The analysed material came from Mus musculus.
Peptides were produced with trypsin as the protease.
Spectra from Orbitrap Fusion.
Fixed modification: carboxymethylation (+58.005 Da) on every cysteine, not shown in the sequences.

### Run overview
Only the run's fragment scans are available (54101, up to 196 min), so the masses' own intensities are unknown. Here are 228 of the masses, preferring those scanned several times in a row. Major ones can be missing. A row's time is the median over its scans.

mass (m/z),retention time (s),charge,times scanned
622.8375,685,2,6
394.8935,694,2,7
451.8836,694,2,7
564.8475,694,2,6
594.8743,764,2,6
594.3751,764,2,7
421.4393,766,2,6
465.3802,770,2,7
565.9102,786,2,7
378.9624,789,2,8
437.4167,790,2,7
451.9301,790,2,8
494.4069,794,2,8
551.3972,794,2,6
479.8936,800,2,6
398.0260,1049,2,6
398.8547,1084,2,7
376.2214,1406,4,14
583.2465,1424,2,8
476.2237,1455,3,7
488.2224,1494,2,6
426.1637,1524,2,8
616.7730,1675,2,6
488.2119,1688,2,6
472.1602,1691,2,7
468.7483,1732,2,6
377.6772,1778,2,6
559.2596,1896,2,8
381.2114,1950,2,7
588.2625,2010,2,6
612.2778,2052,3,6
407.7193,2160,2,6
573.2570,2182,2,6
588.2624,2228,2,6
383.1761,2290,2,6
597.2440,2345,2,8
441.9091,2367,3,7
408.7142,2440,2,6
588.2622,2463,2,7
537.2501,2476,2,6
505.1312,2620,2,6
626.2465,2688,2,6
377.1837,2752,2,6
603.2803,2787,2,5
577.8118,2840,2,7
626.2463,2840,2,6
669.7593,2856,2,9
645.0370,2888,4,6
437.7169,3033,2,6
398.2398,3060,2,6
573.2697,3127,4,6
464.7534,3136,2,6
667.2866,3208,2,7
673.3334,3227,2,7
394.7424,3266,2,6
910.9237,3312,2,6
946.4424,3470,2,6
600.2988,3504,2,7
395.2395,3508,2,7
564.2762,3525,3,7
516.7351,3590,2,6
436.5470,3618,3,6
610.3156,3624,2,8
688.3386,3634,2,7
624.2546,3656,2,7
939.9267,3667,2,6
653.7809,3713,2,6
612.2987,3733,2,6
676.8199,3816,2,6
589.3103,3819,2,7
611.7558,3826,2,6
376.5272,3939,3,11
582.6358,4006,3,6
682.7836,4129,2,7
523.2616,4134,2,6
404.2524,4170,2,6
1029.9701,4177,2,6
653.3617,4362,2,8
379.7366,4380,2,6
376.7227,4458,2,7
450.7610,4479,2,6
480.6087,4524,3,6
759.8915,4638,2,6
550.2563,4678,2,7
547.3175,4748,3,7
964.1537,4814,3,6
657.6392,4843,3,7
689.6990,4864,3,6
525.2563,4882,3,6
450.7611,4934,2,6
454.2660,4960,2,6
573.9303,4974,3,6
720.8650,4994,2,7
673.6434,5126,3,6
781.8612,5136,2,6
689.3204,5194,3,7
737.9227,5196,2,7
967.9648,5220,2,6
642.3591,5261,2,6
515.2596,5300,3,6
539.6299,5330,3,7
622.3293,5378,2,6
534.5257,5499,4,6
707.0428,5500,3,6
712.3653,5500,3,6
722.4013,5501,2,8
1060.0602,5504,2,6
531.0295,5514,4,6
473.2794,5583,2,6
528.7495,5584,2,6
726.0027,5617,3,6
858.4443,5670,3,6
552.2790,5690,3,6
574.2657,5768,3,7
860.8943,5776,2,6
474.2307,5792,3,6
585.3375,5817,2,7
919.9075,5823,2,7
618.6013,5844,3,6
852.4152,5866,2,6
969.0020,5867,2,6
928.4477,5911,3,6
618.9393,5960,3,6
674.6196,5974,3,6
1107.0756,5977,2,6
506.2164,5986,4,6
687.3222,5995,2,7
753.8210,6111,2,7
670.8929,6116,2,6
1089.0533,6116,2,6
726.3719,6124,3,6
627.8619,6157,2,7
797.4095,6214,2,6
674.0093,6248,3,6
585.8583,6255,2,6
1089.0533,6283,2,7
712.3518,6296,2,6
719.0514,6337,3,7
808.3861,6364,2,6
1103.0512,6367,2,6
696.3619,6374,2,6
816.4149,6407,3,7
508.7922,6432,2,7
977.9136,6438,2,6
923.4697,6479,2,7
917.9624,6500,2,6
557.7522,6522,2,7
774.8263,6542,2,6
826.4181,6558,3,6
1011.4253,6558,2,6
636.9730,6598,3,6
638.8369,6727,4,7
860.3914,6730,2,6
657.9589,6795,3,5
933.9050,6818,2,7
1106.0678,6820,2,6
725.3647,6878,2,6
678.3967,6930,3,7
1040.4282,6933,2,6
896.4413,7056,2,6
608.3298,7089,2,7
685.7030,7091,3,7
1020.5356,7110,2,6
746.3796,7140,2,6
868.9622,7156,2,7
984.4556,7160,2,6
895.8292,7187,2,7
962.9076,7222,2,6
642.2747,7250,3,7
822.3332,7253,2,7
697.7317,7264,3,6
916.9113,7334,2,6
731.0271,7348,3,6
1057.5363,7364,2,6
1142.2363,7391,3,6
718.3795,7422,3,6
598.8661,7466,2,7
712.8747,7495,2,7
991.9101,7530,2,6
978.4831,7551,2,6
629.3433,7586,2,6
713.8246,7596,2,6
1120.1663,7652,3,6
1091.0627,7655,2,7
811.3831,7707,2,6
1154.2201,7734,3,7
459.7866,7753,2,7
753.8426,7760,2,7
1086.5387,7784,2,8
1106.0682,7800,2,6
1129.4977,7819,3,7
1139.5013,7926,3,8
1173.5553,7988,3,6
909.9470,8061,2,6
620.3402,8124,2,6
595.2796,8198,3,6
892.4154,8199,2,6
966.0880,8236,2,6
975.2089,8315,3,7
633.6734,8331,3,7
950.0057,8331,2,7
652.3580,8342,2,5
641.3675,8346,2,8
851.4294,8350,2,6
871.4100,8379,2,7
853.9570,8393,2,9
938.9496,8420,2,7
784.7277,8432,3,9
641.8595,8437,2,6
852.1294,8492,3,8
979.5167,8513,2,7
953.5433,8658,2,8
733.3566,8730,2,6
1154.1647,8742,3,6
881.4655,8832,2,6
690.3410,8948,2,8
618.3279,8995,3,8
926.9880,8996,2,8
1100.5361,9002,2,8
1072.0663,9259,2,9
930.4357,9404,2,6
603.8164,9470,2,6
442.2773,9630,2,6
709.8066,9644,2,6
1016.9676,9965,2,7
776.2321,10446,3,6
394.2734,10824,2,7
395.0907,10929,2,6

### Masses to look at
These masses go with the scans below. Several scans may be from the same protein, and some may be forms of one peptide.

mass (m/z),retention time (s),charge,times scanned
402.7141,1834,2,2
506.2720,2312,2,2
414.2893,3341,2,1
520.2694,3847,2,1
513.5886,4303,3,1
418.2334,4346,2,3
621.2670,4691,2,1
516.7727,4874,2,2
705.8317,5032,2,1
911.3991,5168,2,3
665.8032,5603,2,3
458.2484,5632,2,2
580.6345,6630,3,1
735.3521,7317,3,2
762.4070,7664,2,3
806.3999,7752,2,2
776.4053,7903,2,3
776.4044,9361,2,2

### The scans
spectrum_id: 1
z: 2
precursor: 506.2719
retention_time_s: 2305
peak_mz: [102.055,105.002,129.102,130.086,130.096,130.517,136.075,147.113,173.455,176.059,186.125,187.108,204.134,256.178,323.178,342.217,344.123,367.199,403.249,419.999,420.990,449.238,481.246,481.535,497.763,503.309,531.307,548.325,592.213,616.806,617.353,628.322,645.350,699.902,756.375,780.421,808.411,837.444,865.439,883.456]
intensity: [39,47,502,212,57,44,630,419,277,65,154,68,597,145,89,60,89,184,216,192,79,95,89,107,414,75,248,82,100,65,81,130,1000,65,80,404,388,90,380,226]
Ion assignments: 129.102 = y1-18 | 130.086 = y1-17 | 136.075 = Imm-Y | 147.113 = y1 | 186.125 = y2-18 | 187.108 = y2-17 | 204.134 = y2 | 256.178 = b2 | 323.178 = b5^2 | 367.199 = y3 | 403.249 = b3 | 481.246 = y4 | 497.763 = prec-17^2 | 503.309 = a4 | 531.307 = b4 | 617.353 = a5 | 628.322 = b5-17 | 645.350 = b5 | 756.375 = y6 | 780.421 = a6 | 808.411 = b6 | 837.444 = a7 | 865.439 = b7
Candidates: {"RVFQNYGK": 0.99}

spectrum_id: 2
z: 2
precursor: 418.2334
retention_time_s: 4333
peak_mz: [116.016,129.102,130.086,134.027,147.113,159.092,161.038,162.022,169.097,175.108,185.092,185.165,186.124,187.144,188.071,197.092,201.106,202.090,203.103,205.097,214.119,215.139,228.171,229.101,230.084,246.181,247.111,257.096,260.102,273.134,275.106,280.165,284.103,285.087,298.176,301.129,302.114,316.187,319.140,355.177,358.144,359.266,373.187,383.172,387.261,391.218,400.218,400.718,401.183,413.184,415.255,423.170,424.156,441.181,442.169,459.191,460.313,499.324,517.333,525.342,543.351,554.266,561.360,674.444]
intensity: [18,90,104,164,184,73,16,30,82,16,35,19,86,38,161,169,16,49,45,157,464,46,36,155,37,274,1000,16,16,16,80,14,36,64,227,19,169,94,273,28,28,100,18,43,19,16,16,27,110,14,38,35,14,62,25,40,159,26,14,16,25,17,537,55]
Ion assignments: 129.102 = y1-18 | 130.086 = y1-17 | 134.027 = a1 | 147.113 = y1 | 175.108 = int TT-28 | 185.092 = int TT-18 | 187.144 = int LT-28 | 203.103 = int TT | 215.139 = int LT | 228.171 = y2-18 | 246.181 = y2 | 247.111 = a2 | 257.096 = b2-18 | 275.106 = b2 | 298.176 = int LTT-18 | 316.187 = int LTT | 358.144 = b3-18 | 359.266 = y3 | 415.255 = int TTIV | 459.191 = b4-18 | 460.313 = y4 | 543.351 = y5-18 | 561.360 = y5 | 674.444 = y6
Candidates: {"CLTTIVK": 0.99}

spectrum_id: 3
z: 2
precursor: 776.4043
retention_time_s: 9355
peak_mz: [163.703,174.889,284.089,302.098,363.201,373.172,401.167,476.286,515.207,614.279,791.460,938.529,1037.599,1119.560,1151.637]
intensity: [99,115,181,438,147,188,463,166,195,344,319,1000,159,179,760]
Ion assignments: 284.089 = b3-18 | 302.098 = b3 | 363.201 = y3 | 373.172 = a4 | 401.167 = b4 | 476.286 = y4 | 515.207 = b5 | 614.279 = b6 | 791.460 = y7 | 938.529 = y8 | 1037.599 = y9 | 1151.637 = y10
Candidates: {"[Formyl]-GTDVNVFTTILTSR": 0.90}

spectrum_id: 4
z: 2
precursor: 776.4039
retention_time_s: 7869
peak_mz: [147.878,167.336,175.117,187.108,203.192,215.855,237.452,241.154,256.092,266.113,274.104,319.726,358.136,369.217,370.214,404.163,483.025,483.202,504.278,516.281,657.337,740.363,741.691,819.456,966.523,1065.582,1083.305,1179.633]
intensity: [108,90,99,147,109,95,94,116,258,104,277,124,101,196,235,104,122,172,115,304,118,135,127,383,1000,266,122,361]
Ion assignments: 175.117 = y1 | 256.092 = b3-18 | 274.104 = b3 | 504.278 = y4 | 819.456 = y7 | 966.523 = y8 | 1065.582 = y9 | 1179.633 = y10
Candidates: {"GTDVNVFTTILTS[Formyl]R": 0.60, "GTDVNVFTTILT[Formyl]SR": 0.25}
Localization is not certain.

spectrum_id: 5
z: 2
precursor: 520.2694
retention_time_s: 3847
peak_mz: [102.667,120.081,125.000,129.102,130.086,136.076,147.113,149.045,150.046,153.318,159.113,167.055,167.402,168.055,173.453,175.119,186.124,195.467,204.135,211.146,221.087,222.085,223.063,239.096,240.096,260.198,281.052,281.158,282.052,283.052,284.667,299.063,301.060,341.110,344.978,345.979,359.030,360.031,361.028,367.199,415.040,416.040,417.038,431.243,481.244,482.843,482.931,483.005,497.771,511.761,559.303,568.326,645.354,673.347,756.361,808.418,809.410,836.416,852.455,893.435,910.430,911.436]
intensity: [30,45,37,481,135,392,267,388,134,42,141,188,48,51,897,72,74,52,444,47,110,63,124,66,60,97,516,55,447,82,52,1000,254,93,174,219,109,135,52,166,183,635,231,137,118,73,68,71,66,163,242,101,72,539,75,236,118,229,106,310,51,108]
Against scan 1, the neutral mass is about 28.00 Da heavier. Recurring here: that scan's y1, y2, y3 and y4. Moved by the same mass: that scan's b3 to 431.243, b4 to 559.303, b5 to 673.347, b6 to 836.416, b7 to 893.435.
Ion assignments: 120.081 = Imm-F | 129.102 = y1-18 | 130.086 = y1-17 | 136.076 = Imm-Y | 147.113 = y1 | 186.124 = y2-18 | 204.135 = y2 | 367.199 = y3 | 431.243 = b3 | 481.244 = y4 | 511.761 = prec-17^2 | 559.303 = b4 | 645.354 = a5 | 673.347 = b5 | 808.418 = a6 | 836.416 = b6 | 893.435 = b7
Candidates: {"[Formyl]-RVFQNYGK": 0.85}

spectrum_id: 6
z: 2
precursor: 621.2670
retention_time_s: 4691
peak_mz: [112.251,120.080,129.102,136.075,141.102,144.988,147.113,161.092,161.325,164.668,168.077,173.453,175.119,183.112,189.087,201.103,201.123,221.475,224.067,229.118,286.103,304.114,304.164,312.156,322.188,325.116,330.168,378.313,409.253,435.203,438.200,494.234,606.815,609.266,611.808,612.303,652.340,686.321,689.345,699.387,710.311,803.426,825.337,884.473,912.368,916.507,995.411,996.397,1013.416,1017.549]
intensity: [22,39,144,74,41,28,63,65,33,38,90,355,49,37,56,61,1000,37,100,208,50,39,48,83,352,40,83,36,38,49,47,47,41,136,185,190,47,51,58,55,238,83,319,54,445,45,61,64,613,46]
Ion assignments: 120.080 = Imm-F | 161.092 = int TS-28 | 175.119 = y1 | 189.087 = int TS | 201.123 = a2 | 229.118 = b2 | 286.103 = int TSD-18 | 304.114 = int TSD | 312.156 = b3-18 | 322.188 = y2 | 330.168 = b3 | 494.234 = y4 | 609.266 = y5 | 710.311 = y6 | 825.337 = y7 | 912.368 = y8 | 995.411 = y9-18 | 996.397 = y9-17 | 1013.416 = y9
Candidates: {"DITSDTS[Formyl]GDFR": 0.90}

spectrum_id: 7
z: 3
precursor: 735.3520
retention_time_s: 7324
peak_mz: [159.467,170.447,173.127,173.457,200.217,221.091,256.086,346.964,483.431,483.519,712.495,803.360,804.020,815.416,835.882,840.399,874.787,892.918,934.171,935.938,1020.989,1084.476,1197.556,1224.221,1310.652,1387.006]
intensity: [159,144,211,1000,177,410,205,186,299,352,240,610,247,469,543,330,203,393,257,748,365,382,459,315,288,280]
Ion assignments: 221.091 = b2 | 835.882 = y14^2 | 840.399 = y7 | 935.938 = y16^2 | 1020.989 = y18^2 | 1084.476 = y9 | 1197.556 = y10 | 1310.652 = y11
Candidates: {"YGISLCQAILDETKGDYEK": 0.90}

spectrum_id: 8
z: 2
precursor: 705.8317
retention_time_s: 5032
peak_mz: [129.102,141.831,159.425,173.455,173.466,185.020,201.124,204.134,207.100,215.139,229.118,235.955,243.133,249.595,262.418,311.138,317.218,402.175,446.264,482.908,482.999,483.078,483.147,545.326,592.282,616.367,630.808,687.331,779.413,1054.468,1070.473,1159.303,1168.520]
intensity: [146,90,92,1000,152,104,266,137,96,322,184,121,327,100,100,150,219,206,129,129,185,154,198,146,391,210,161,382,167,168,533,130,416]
Ion assignments: 129.102 = y1-18 | 204.134 = y2 | 215.139 = a2 | 243.133 = b2 | 317.218 = y3 | 446.264 = y4 | 545.326 = y5 | 616.367 = y6 | 1054.468 = y9 | 1168.520 = y10
Candidates: {"LENCNYAVELGK": 0.80, "IENCNYAVELGK": 0.15}
The I/L forms fit the peaks equally well.

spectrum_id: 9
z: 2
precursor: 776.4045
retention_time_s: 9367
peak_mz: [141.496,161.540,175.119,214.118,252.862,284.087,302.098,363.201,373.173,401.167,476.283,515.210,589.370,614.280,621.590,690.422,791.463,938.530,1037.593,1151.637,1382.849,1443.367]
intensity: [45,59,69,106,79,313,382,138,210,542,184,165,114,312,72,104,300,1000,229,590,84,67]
Same precursor as scan 3 and at about the same time. Shared peaks include that scan's b5, b6, y3, y4, y7, y8, y9 and y10.
Ion assignments: 175.119 = y1 | 214.118 = int VN | 284.087 = b3-18 | 302.098 = b3 | 363.201 = y3 | 373.173 = a4 | 401.167 = b4 | 476.283 = y4 | 515.210 = b5 | 589.370 = y5 | 614.280 = b6 | 690.422 = y6 | 791.463 = y7 | 938.530 = y8 | 1037.593 = y9 | 1151.637 = y10
Candidates: {"[Formyl]-GTDVNVFTTILTSR": 0.90}

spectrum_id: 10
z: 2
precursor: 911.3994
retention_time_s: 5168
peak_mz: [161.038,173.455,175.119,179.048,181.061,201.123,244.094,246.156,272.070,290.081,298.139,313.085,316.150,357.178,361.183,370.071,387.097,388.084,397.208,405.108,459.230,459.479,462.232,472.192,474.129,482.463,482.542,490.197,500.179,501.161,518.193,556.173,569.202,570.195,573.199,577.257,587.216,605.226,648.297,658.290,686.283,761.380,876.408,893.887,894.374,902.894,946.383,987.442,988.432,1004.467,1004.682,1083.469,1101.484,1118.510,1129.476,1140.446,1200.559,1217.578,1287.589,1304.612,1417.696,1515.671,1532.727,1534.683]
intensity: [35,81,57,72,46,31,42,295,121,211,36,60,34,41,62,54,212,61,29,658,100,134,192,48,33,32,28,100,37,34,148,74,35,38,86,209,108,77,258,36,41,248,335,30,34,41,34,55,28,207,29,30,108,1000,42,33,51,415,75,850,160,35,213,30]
Ion assignments: 175.119 = y1 | 201.123 = int LS | 244.094 = int QD | 246.156 = y2 | 272.070 = b2-18 | 290.081 = b2 | 298.139 = int DLS-18 | 316.150 = int DLS | 357.178 = int QDL | 361.183 = y3 | 387.097 = b3-18 | 388.084 = b3-17 | 405.108 = b3 | 462.232 = y4 | 490.197 = a4 | 500.179 = b4-18 | 501.161 = b4-17 | 518.193 = b4 | 577.257 = y5 | 587.216 = b5-18 | 605.226 = b5 | 648.297 = y6 | 686.283 = b6-18 | 761.380 = y7 | 876.408 = y8 | 902.894 = prec-17^2 | 987.442 = y9-17 | 1004.467 = y9 | 1101.484 = y10-17 | 1118.510 = y10 | 1200.559 = y11-17 | 1217.578 = y11 | 1287.589 = y12-17 | 1304.612 = y12 | 1417.696 = y13 | 1532.727 = y14
Candidates: {"CQDLSVNQDLADTDAR": 0.99}

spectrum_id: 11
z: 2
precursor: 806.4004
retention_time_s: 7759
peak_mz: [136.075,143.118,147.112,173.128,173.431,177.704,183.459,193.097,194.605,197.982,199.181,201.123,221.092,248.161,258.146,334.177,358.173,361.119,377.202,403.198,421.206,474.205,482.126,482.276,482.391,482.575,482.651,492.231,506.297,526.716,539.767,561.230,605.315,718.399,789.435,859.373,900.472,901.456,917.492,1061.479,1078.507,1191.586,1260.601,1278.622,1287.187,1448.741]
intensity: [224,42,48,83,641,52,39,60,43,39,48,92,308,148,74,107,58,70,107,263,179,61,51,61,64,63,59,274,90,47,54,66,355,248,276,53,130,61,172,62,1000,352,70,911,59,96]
Compared with scan 7, this peptide measures about 592.25 Da lighter. Shared peaks include scan 7's b2. Moved by the same mass: that scan's y9 to 492.231 (y4 here), y10 to 605.315 (y5 here), y11 to 718.399 (y6 here).
Ion assignments: 136.075 = Imm-Y | 147.112 = y1 | 173.128 = int IS-28 | 193.097 = a2 | 201.123 = int IS | 221.092 = b2 | 248.161 = y2 | 258.146 = int GIS | 334.177 = b3 | 361.119 = int CQA | 377.202 = y3 | 403.198 = b4-18 | 421.206 = b4 | 474.205 = int LCQA | 492.231 = y4 | 605.315 = y5 | 718.399 = y6 | 789.435 = y7 | 900.472 = y8-17 | 917.492 = y8 | 1061.479 = y9-17 | 1078.507 = y9 | 1191.586 = y10 | 1260.601 = y11-18 | 1278.622 = y11 | 1448.741 = y13
Candidates: {"YGISLCQAILDETK": 0.99}

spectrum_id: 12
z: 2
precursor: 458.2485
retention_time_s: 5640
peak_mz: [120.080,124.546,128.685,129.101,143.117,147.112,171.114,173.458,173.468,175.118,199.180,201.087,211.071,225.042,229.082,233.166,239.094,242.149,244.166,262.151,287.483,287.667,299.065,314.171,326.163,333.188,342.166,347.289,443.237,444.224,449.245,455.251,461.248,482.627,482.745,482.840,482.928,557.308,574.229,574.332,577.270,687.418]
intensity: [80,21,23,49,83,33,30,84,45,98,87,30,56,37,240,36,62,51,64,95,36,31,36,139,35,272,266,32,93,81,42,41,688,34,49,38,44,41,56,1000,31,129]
Ion assignments: none made
Candidates: not identified

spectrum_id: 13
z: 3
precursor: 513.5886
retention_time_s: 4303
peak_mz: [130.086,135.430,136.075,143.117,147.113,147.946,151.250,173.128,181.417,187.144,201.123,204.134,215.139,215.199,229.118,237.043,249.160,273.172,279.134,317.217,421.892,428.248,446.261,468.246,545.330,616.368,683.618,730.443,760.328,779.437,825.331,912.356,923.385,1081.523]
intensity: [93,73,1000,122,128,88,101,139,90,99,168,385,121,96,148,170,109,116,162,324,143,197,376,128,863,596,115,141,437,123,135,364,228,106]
Ion assignments: 130.086 = y1-17 | 136.075 = Imm-Y | 147.113 = y1 | 201.123 = int VE-28 | 204.134 = y2 | 229.118 = int VE | 273.172 = y5^2 | 317.217 = y3 | 428.248 = y4-18 | 446.261 = y4 | 468.246 = b4-17 | 545.330 = y5 | 616.368 = y6 | 760.328 = b6 | 779.437 = y7 | 923.385 = b7
Candidates: {"KLENCNYAVELGK": 0.80, "KIENCNYAVELGK": 0.15}
The I/L forms fit the peaks equally well.

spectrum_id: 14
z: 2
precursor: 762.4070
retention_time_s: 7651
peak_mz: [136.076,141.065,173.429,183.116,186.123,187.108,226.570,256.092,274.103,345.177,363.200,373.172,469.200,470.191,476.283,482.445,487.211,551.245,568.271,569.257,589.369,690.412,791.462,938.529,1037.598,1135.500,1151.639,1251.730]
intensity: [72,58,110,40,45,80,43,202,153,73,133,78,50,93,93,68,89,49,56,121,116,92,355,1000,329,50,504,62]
Against scan 3, this peptide measures about 27.99 Da lighter. The peaks in common include scan 3's y3, y4, y7, y8, y9 and y10. Moved by the same mass: scan 3's b3 to 274.103, b4 to 373.172, b5 to 487.211.
Ion assignments: 141.065 = b2-18 | 256.092 = b3-18 | 274.103 = b3 | 345.177 = a4 | 363.200 = y3 | 373.172 = b4 | 469.200 = b5-18 | 470.191 = b5-17 | 476.283 = y4 | 487.211 = b5 | 568.271 = b6-18 | 569.257 = b6-17 | 589.369 = y5 | 690.412 = y6 | 791.462 = y7 | 938.529 = y8 | 1037.598 = y9 | 1151.639 = y10
Candidates: {"GTDVNVFTTILTSR": 0.99}

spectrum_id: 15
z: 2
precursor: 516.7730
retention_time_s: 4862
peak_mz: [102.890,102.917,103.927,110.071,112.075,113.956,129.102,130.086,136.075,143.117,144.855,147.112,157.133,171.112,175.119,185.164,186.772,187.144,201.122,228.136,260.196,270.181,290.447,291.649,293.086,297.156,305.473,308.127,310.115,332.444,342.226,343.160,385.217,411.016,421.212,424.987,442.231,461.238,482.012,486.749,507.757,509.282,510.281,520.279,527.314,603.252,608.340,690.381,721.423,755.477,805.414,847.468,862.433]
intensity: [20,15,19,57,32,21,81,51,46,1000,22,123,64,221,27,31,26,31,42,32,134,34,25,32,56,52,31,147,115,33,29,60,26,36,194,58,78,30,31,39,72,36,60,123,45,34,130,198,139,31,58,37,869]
Ion assignments: 129.102 = y1-18 | 130.086 = y1-17 | 143.117 = a2 | 147.112 = y1 | 171.112 = b2 | 228.136 = b3 | 270.181 = int GIV | 308.127 = y2 | 343.160 = b4 | 421.212 = y3 | 520.279 = y4 | 690.381 = y6 | 805.414 = y7 | 862.433 = y8
Candidates: {"AVGDGIVLCK": 0.99}

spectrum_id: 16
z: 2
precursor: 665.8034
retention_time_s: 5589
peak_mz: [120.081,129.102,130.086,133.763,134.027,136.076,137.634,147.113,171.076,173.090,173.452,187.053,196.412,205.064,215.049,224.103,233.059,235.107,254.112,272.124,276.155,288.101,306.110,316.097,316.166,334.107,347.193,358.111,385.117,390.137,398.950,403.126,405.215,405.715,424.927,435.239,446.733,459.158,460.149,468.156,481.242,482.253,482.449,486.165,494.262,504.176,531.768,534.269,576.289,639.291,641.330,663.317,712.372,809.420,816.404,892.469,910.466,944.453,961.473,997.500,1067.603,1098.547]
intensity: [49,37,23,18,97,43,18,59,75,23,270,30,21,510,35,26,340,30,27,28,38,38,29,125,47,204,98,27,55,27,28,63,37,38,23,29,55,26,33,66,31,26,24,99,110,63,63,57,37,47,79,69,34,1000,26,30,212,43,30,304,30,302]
Ion assignments: 120.081 = Imm-F | 129.102 = y1-18 | 130.086 = y1-17 | 134.027 = a1 | 147.113 = y1 | 173.090 = int AT | 205.064 = a2 | 215.049 = b2-18 | 233.059 = b2 | 276.155 = y2 | 306.110 = a3 | 316.097 = b3-18 | 316.166 = int PAF | 334.107 = b3 | 347.193 = y3 | 403.126 = b4-18 | 405.215 = y7^2 | 405.715 = y7^2 13C | 446.733 = y8-18^2 | 494.262 = y4 | 504.176 = b5-18 | 534.269 = int PAFFA | 576.289 = y11-18^2 | 641.330 = y5 | 663.317 = int PAFFAE | 712.372 = y6 | 809.420 = y7 | 910.466 = y8 | 997.500 = y9 | 1098.547 = y10
Candidates: {"CATSTPAFFAEK": 0.99}

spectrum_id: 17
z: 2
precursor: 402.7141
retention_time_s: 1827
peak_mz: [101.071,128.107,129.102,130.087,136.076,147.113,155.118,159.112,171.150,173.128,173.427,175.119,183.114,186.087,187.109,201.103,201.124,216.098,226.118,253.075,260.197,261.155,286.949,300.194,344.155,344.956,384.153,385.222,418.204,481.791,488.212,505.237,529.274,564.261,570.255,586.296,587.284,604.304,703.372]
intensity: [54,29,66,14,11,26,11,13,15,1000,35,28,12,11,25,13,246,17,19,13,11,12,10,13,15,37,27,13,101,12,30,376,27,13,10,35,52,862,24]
Ion assignments: 173.128 = a2 | 175.119 = y1 | 183.114 = b2-18 | 201.124 = b2 | 216.098 = int TN | 300.194 = b3 | 488.212 = y4-17 | 505.237 = y4 | 586.296 = y5-18 | 587.284 = y5-17 | 604.304 = y5 | 703.372 = y6
Candidates: {"TVVTNDR": 0.85}

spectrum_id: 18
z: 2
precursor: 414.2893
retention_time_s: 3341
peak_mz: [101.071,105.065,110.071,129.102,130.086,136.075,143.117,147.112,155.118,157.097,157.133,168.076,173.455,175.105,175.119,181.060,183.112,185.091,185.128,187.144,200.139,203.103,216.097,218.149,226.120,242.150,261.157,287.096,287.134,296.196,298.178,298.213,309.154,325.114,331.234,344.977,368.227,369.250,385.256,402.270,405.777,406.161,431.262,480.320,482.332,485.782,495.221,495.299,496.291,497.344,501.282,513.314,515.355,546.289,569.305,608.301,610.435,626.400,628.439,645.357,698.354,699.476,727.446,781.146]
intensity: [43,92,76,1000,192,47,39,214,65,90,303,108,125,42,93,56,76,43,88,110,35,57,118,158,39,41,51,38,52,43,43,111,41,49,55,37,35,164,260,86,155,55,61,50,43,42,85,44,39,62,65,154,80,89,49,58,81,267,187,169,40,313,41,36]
Ion assignments: 129.102 = y1-18 | 130.086 = y1-17 | 147.112 = y1 | 183.112 = b2-17 | 200.139 = b2 | 218.149 = y2 | 296.196 = b3-17 | 298.213 = int ALL | 331.234 = y3 | 369.250 = int ALLA | 402.270 = y4 | 405.777 = prec-17^2 | 480.320 = b5-17 | 497.344 = b5 | 515.355 = y5 | 628.439 = y6 | 699.476 = y7
Candidates: {"KALLALAK": 0.99}

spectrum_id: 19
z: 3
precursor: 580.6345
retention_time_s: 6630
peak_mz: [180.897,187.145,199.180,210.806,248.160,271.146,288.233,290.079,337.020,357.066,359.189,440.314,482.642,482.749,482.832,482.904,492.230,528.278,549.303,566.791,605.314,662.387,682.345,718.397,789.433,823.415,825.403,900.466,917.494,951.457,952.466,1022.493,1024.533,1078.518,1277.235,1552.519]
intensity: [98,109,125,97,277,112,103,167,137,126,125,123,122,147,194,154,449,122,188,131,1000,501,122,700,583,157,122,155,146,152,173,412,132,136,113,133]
Compared with scan 11, the neutral mass is about 128.10 Da heavier. Shared peaks include scan 11's y2, y4, y5, y6, y7, y8 and y9. Shifted by that mass: that scan's b4 to 549.303 (b5 here).
Ion assignments: 248.160 = y2 | 290.079 = int CQ | 359.189 = y3-18 | 492.230 = y4 | 549.303 = b5 | 605.314 = y5 | 662.387 = b6 | 682.345 = b12^2 | 718.397 = y6 | 789.433 = y7 | 900.466 = y8-17 | 917.494 = y8 | 951.457 = b8 | 952.466 = b8 13C | 1022.493 = b9 | 1078.518 = y9
Candidates: {"KYGISLCQAILDETK": 0.99}

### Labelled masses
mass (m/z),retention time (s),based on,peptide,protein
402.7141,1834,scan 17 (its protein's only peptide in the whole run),TVVTNDR,Fuca2 (rests on one peptide)
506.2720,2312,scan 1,RVFQNYGK,Anxa1
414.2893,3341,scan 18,KALLALAK,Anxa1
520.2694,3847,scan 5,[Formyl]-RVFQNYGK,Anxa1
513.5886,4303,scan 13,KLENCNYAVELGK (I or L uncertain),Pls3 (or a close relative)
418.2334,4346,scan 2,CLTTIVK,Anxa1
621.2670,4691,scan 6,DITSDTS[Formyl]GDFR,Anxa1
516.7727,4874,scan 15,AVGDGIVLCK,Pls3 (or a close relative)
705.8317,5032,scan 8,LENCNYAVELGK (I or L uncertain),Pls3 (or a close relative)
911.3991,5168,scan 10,CQDLSVNQDLADTDAR,Anxa1
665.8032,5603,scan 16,CATSTPAFFAEK,Anxa1
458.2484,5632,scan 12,unlabelled,-
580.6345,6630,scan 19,KYGISLCQAILDETK,Anxa1
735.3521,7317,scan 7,YGISLCQAILDETKGDYEK,Anxa1
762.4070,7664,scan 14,GTDVNVFTTILTSR,Anxa1
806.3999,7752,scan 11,YGISLCQAILDETK,Anxa1
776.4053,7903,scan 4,GTDVNVFTTILTS[Formyl]R (site uncertain),Anxa1
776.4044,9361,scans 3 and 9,[Formyl]-GTDVNVFTTILTSR,Anxa1

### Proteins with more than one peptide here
- Scans 1, 2, 3, 4, 5, 6, 7, 9, 10, 11, 14, 16, 18 and 19: 10 peptides of Annexin A1 (Anxa1, P10107). These scans cover residues 167-185, 189-204, 215-228, 235-242, 263-281 and 318-337 of its 346 residues.
- Scans 8, 13 and 15: 3 peptides of Plastin-3 (Pls3, Q99K51). These scans cover residues 159-168 and 459-471 of its 630 residues. Each could also come from a close relative.